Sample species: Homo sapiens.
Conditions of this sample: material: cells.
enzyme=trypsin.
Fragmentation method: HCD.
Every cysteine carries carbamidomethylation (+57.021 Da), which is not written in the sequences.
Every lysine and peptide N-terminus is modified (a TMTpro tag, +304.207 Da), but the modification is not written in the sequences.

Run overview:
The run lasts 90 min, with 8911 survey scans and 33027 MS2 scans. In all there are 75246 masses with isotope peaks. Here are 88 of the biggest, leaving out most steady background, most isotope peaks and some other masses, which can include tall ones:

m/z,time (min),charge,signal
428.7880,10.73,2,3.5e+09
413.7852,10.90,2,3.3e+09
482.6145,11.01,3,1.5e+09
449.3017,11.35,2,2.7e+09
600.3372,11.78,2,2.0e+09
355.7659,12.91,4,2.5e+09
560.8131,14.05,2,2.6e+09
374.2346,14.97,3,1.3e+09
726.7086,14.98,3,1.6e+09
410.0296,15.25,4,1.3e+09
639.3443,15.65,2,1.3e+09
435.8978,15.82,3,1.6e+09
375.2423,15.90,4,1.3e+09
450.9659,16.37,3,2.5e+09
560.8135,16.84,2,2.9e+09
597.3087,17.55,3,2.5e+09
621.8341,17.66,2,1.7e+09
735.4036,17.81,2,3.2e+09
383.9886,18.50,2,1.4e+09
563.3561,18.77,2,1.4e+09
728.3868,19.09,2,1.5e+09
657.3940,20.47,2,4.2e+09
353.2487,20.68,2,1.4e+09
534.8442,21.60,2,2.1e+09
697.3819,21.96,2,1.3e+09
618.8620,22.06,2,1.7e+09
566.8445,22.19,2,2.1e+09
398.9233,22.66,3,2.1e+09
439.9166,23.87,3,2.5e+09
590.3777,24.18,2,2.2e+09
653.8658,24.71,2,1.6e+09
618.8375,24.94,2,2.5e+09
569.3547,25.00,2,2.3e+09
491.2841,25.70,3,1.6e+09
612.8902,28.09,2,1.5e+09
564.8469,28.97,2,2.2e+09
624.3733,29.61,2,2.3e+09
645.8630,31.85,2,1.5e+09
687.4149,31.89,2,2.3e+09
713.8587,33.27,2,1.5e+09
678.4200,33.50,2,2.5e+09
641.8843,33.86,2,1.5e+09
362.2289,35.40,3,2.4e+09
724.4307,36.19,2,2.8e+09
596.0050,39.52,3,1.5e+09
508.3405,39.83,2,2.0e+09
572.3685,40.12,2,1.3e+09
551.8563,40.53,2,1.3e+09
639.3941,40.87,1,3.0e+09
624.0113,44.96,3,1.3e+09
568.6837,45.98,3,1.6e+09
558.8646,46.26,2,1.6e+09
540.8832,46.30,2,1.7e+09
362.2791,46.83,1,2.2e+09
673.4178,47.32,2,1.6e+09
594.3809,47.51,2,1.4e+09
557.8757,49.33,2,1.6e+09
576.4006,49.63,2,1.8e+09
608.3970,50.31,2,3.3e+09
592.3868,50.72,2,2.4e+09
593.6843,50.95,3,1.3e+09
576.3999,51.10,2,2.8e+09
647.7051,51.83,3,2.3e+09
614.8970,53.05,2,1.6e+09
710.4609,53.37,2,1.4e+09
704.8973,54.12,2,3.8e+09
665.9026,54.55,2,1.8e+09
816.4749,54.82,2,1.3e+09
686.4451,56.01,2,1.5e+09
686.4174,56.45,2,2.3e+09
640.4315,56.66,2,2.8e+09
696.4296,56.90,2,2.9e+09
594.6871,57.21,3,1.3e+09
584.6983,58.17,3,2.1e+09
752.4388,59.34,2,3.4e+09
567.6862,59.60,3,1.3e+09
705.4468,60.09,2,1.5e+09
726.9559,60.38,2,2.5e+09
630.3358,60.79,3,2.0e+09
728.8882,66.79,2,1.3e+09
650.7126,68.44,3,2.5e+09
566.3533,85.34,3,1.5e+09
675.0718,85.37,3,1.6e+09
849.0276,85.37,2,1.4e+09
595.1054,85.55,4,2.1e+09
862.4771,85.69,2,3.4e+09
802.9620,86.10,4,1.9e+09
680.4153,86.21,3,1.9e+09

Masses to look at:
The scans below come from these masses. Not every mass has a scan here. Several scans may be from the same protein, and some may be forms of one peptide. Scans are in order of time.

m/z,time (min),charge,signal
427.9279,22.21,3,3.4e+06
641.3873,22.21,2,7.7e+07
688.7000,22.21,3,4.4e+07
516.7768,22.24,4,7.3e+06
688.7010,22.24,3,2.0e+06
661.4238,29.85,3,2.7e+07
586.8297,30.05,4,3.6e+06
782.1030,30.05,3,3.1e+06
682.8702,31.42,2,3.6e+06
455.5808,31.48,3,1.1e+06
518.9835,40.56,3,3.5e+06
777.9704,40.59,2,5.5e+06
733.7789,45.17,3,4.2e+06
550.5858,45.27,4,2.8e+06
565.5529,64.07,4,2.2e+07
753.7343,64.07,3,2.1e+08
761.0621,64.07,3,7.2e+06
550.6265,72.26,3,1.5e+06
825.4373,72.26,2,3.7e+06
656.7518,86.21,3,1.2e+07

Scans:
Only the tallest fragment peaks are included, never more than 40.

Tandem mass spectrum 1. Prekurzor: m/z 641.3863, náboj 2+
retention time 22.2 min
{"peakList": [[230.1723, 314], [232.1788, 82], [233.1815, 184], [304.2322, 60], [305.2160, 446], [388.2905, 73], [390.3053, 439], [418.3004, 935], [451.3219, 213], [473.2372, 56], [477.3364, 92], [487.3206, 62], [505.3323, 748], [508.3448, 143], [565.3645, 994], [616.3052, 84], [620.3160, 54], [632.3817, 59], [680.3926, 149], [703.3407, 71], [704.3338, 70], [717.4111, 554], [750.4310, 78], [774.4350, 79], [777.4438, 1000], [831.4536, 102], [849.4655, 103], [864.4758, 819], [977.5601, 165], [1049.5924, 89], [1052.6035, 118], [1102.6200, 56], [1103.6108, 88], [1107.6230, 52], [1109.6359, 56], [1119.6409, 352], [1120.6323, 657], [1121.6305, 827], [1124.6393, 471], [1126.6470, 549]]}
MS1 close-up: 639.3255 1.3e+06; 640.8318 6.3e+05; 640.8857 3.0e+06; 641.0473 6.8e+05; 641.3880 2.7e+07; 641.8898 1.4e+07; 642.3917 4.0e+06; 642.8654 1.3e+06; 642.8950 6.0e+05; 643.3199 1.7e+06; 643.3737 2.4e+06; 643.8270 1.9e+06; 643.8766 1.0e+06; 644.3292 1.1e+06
Peptide call: LSPDGGK
Match confidence: 95%
Ions assigned:
intact tag 305.2160
a_1 390.3053
b_1 418.3004
y_1 451.3219
a_2 477.3364
b_2-18 487.3206
b_2 505.3323
y_2 508.3448
y_3 565.3645
p-18^2 632.3817
y_4 680.3926
b_4 717.4111
b_5 774.4350
y_5 777.4438
b_6 831.4536
y_6 864.4758

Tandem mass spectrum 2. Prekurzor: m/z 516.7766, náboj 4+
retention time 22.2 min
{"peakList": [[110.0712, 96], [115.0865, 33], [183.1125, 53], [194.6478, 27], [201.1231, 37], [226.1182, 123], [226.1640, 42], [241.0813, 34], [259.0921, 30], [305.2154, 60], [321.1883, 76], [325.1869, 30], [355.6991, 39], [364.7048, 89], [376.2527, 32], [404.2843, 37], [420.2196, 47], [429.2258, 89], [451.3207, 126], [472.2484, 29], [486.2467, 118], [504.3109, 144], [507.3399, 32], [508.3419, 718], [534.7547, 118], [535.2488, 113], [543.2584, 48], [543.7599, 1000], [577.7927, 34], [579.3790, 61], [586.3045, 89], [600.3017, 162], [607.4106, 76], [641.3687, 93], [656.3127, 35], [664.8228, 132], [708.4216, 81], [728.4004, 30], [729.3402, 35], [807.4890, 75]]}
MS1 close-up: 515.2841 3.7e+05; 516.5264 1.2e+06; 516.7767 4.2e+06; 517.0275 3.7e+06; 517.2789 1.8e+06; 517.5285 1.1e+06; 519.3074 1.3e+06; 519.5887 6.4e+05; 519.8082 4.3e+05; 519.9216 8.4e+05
Peptide call: AQHSENDLEEVGK
Match confidence: 99%
Ions assigned:
imm(H) 110.0712
y_1^2 226.1640
int(EE-18) 241.0813
int(EE) 259.0921
intact tag 305.2154
b_3^2 321.1883
b_4-18^2 355.6991
b_4^2 364.7048
b_1 376.2527
b_5-18^2 420.2196
b_5^2 429.2258
y_1 451.3207
b_6^2 486.2467
b_2 504.3109
y_2 508.3419
b_7-18^2 534.7547
b_7-17^2 535.2488
b_7^2 543.7599
b_8^2 600.3017
y_3 607.4106
b_3 641.3687
b_9-17^2 656.3127
b_9^2 664.8228
b_4 728.4004
b_10^2 729.3402

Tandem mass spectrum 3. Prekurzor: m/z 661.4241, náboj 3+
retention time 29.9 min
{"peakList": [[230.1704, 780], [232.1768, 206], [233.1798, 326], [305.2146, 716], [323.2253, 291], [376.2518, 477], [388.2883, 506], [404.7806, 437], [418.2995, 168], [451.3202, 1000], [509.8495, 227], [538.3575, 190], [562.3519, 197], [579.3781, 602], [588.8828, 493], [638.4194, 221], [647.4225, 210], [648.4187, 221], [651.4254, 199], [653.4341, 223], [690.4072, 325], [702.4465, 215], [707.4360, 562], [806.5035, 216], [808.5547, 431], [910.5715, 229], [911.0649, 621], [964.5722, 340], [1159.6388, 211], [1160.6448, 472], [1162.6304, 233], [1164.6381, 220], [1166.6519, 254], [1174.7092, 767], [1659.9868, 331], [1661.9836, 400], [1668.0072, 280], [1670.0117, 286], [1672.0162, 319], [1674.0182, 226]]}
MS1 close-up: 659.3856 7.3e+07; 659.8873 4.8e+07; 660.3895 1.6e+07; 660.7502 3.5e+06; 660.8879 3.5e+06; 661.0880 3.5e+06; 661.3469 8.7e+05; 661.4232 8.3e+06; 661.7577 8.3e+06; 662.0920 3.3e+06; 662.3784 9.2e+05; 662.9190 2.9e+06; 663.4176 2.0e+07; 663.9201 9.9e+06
Peptide call: AKPLGTVQQK
Match confidence: 99%
Ions assigned:
intact tag 305.2146
b_1 376.2518
b_2^2 404.7806
y_1 451.3202
b_4^2 509.8495
b_5^2 538.3575
y_2-17 562.3519
y_2 579.3781
b_6^2 588.8828
b_7^2 638.4194
y_3-17 690.4072
b_8^2 702.4465
y_3 707.4360
y_4 806.5035
b_2 808.5547
y_6 964.5722
y_8 1174.7092

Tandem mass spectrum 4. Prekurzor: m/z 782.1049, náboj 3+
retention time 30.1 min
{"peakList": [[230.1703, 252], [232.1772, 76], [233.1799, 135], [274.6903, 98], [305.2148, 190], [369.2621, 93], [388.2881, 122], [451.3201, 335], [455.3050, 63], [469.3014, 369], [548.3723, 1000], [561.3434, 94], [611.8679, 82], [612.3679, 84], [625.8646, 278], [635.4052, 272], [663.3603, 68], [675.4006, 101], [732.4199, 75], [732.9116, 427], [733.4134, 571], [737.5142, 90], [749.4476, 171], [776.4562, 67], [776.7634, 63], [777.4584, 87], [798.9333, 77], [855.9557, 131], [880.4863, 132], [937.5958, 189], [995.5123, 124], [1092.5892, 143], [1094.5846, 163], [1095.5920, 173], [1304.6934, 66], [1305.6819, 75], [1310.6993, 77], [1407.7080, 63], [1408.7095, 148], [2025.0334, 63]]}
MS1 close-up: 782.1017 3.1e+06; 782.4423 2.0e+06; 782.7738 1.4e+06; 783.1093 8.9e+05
Peptide call: KAEPSEVDMNSPK
Match confidence: 99%
Ions assigned:
y_2^2 274.6903
intact tag 305.2148
b_1^2 369.2621
y_1 451.3201
b_3^2 469.3014
y_2 548.3723
b_5^2 561.3434
b_6^2 625.8646
y_3 635.4052
b_7^2 675.4006
y_4-17 732.4199
b_8^2 732.9116
b_8^2 isotope 733.4134
b_1 737.5142
y_4 749.4476
y_5 880.4863
b_3 937.5958
y_6 995.5123
y_7 1094.5846
y_7 isotope 1095.5920
y_10 1407.7080

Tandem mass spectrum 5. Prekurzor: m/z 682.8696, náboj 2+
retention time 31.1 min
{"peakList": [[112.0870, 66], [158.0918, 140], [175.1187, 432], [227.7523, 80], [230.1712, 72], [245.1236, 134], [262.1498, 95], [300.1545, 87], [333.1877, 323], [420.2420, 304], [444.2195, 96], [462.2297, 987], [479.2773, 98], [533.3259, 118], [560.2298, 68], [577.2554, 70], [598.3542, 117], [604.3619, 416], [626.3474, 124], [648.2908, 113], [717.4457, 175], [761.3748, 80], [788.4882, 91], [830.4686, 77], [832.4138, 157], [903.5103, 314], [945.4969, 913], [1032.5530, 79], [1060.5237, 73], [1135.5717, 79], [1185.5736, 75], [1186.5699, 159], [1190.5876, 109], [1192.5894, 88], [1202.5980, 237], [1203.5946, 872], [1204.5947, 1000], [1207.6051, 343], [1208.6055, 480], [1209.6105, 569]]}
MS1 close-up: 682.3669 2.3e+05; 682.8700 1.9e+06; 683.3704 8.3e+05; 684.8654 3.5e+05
Peptide call: DLALADEASR
Match confidence: 99%
Ions assigned:
imm(R-17) 112.0870
y_1-17 158.0918
y_1 175.1187
y_2-17 245.1236
y_2 262.1498
int(LAD) 300.1545
y_3 333.1877
b_1 420.2420
y_4-18 444.2195
y_4 462.2297
b_2 533.3259
y_5-17 560.2298
y_5 577.2554
b_3 604.3619
y_6 648.2908
b_4 717.4457
y_7 761.3748
b_5 788.4882
y_8 832.4138
b_6 903.5103
y_9 945.4969
b_7 1032.5530

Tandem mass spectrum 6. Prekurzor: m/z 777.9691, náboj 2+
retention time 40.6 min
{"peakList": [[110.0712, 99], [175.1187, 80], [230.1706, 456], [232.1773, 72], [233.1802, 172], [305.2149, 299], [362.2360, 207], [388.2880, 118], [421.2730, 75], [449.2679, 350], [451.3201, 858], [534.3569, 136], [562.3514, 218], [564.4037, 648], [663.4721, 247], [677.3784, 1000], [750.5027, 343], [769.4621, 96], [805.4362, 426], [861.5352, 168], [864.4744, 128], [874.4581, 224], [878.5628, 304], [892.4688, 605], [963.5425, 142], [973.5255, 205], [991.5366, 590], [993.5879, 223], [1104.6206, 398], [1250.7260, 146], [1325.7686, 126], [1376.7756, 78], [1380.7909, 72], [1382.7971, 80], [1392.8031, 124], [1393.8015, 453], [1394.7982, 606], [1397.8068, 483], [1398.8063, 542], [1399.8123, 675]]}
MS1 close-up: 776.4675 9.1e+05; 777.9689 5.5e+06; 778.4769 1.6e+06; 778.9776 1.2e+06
Peptide call: GSIDQSVLK
Match confidence: 99%
Ions assigned:
intact tag 305.2149
b_1 362.2360
a_2 421.2730
b_2 449.2679
y_1 451.3201
a_3 534.3569
b_3 562.3514
y_2 564.4037
y_3 663.4721
b_4 677.3784
y_4 750.5027
p-17^2 769.4621
b_5 805.4362
y_5-17 861.5352
a_6 864.4744
b_6-18 874.4581
y_5 878.5628
b_6 892.4688
a_7 963.5425
b_7-18 973.5255
b_7 991.5366
y_6 993.5879
b_8 1104.6206

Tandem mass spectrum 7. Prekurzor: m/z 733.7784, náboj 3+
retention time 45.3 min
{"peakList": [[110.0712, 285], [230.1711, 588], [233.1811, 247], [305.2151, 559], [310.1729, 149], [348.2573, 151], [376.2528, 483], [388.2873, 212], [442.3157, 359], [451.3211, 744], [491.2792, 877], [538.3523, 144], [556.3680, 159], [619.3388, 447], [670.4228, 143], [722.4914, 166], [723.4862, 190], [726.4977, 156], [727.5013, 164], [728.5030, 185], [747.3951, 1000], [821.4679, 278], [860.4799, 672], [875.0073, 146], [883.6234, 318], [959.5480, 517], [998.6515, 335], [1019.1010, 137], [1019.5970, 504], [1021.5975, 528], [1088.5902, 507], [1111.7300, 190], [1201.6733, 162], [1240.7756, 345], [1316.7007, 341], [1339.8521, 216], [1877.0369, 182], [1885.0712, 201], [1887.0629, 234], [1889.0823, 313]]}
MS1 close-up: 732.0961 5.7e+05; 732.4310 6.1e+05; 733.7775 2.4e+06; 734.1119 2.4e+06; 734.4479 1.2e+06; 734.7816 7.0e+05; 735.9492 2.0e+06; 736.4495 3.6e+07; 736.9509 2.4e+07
Peptide call: ADQQLVEIDKK
Match confidence: 99%
Ions assigned:
intact tag 305.2151
a_1 348.2573
b_1 376.2528
y_2^2 442.3157
y_1 451.3211
b_2 491.2792
y_4^2 556.3680
b_3 619.3388
y_6^2 670.4228
b_4 747.3951
b_5 860.4799
b_10^2 875.0073
y_2 883.6234
b_6 959.5480
y_3 998.6515
b_7 1088.5902
y_4 1111.7300
b_8 1201.6733
y_5 1240.7756
b_9 1316.7007
y_6 1339.8521

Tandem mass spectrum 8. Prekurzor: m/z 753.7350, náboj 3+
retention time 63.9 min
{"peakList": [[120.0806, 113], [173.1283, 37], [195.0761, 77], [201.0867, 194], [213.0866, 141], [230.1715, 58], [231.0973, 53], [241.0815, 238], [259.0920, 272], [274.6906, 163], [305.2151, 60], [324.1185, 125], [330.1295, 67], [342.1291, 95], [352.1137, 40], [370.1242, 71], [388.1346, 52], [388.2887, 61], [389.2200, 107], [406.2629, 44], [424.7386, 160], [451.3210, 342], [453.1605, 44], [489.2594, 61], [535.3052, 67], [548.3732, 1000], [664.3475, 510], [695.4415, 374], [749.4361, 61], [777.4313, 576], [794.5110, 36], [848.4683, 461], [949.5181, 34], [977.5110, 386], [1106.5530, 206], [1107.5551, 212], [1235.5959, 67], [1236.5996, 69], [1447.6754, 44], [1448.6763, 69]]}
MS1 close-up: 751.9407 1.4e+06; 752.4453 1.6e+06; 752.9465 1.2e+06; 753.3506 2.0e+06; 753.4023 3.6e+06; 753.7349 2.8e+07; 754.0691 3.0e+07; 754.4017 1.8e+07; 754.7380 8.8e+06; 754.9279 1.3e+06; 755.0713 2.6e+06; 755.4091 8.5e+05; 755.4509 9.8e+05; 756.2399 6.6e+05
Peptide call: TEEIAEEEETVFPK
Match confidence: 99%
Ions assigned:
imm(F) 120.0806
int(AE) 201.0867
int(ET-18) 213.0866
int(ET) 231.0973
int(EE-18) 241.0815
int(EE) 259.0920
y_2^2 274.6906
intact tag 305.2151
int(AEE) 330.1295
int(EEE-18) 370.1242
int(EEE) 388.1346
b_1 406.2629
y_1 451.3210
b_2 535.3052
y_2 548.3732
b_3 664.3475
y_3 695.4415
a_4 749.4361
b_4 777.4313
y_4 794.5110
b_5 848.4683
a_6 949.5181
b_6 977.5110
b_7 1106.5530
b_7 isotope 1107.5551
b_8 1235.5959
b_8 isotope 1236.5996
b_10-18 1447.6754
b_10-18 isotope 1448.6763

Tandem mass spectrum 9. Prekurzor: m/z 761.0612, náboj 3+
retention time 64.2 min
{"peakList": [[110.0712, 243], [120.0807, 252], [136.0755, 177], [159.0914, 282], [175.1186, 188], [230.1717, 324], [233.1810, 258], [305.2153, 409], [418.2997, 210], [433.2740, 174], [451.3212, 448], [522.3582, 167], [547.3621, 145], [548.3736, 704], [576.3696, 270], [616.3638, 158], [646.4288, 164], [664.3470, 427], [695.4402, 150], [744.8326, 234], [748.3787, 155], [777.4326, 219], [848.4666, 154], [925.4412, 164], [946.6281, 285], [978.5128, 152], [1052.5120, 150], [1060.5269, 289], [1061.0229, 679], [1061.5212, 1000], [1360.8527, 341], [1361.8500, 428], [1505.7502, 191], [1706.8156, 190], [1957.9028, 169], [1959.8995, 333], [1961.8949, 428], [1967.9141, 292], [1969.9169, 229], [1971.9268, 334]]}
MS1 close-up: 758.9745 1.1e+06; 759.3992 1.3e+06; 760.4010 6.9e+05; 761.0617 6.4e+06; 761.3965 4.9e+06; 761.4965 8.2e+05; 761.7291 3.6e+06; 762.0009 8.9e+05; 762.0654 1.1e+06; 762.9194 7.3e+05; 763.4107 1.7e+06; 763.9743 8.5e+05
Peptide call: TEEIAEEEETVFPK + a sodium ion in place of a proton (+21.982 Da) (site open)
Match confidence: 40%
Ions assigned:
imm(F) 120.0807
intact tag 305.2153
y_1 451.3212
y_2 548.3736
b_3 664.3470
y_3 695.4402
b_4 777.4326
b_5 848.4666

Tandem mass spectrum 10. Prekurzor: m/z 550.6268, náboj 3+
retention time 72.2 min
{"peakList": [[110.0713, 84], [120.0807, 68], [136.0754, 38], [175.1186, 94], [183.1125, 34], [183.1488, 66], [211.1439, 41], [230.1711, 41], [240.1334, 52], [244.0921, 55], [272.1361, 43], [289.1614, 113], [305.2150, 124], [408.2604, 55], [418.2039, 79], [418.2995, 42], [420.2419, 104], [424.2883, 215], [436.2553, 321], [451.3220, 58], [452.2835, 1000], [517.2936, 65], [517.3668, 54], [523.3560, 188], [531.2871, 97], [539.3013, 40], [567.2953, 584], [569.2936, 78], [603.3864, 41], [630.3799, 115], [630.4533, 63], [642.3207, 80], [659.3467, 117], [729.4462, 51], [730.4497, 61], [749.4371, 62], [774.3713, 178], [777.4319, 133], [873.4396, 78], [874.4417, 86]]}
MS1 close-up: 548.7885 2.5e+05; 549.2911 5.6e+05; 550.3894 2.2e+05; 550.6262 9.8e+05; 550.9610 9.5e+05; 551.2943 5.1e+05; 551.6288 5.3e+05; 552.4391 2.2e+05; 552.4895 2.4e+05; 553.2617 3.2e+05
Peptide call: MMPLVDQLENR
Match confidence: 99%
Ions assigned:
y_1 175.1186
int(PL-28) 183.1488
int(PL) 211.1439
int(DQ) 244.0921
y_2-17 272.1361
y_2 289.1614
intact tag 305.2150
a_1 408.2604
y_3 418.2039
b_1 436.2553
y_4 531.2871
a_2 539.3013
b_2 567.2953
y_5-17 642.3207
y_5 659.3467
a_4 749.4371
y_6 774.3713
b_4 777.4319
y_7 873.4396
y_7 isotope 874.4417

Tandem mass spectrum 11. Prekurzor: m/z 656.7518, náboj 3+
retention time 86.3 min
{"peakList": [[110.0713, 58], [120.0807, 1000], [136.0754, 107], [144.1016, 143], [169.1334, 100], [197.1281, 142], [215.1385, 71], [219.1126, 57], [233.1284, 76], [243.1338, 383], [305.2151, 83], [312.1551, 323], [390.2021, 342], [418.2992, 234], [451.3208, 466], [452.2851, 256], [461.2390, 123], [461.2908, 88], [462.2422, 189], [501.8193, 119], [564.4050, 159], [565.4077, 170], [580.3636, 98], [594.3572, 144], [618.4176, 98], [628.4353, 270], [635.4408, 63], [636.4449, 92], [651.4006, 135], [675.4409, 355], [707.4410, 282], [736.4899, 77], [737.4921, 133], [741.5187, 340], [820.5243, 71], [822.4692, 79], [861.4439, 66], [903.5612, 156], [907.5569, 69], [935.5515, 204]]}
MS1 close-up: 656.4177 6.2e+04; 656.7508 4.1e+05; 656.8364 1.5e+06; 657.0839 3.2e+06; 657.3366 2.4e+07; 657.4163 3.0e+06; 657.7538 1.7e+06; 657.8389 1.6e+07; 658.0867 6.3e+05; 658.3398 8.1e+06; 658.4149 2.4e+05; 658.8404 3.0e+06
Peptide call: FAALITVLALAEK
Match confidence: 99%
Ions assigned:
imm(F) 120.0807
intact tag 305.2151
y_1 451.3208
b_1 452.2851
y_2 580.3636
b_3 594.3572
y_3 651.4006
b_4 707.4410
b_5 820.5243
b_6-18 903.5612

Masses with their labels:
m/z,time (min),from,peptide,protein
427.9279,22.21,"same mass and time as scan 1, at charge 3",LSPDGGK,HEATR1 (or a close relative)
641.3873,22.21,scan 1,LSPDGGK,HEATR1 (or a close relative)
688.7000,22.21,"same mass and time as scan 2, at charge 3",AQHSENDLEEVGK,HEATR1
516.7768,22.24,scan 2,AQHSENDLEEVGK,HEATR1
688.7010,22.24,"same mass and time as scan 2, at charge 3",AQHSENDLEEVGK,HEATR1
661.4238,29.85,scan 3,AKPLGTVQQK,HEATR1
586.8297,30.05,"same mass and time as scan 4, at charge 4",KAEPSEVDMNSPK,DDX21
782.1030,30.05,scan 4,KAEPSEVDMNSPK,DDX21
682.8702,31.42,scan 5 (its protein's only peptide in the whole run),DLALADEASR,SIRT6 (rests on one peptide)
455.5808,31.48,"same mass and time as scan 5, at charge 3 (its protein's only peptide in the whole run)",DLALADEASR,SIRT6 (rests on one peptide)
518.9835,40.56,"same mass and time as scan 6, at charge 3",GSIDQSVLK,NIPBL
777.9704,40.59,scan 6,GSIDQSVLK,NIPBL
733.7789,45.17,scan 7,ADQQLVEIDKK,NIPBL
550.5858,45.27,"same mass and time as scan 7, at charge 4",ADQQLVEIDKK,NIPBL
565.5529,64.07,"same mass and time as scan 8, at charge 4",TEEIAEEEETVFPK,DDX21
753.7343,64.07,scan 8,TEEIAEEEETVFPK,DDX21
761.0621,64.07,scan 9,TEEIAEEEETVFPK with a sodium ion in place of a proton (+21.982 Da) (unlocalised) (only a guess),"DDX21, if the peptide is right"
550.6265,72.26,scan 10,MMPLVDQLENR,HEATR1
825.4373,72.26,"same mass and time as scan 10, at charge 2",MMPLVDQLENR,HEATR1
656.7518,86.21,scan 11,FAALITVLALAEK,HEATR1

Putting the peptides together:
- Scans 1, 2, 3, 10 and 11: 5 peptides of HEAT repeat-containing protein 1 (HEATR1, Q9H583). These scans cover residues 1171-1180, 1266-1272, 1879-1891, 2020-2030 and 2082-2094 of its 2144 residues. 1 of the peptides could also come from a close relative.
- Scans 4 and 8: 2 peptides of Nucleolar RNA helicase 2 (DDX21, Q9NR30). These scans cover residues 41-54 and 61-73 of its 783 residues. Scan 9 may belong here too.
- Scans 6 and 7: 2 peptides of Nipped-B-like protein (NIPBL, Q6KC79). These scans cover residues 1041-1049 and 2338-2348 of its 2804 residues.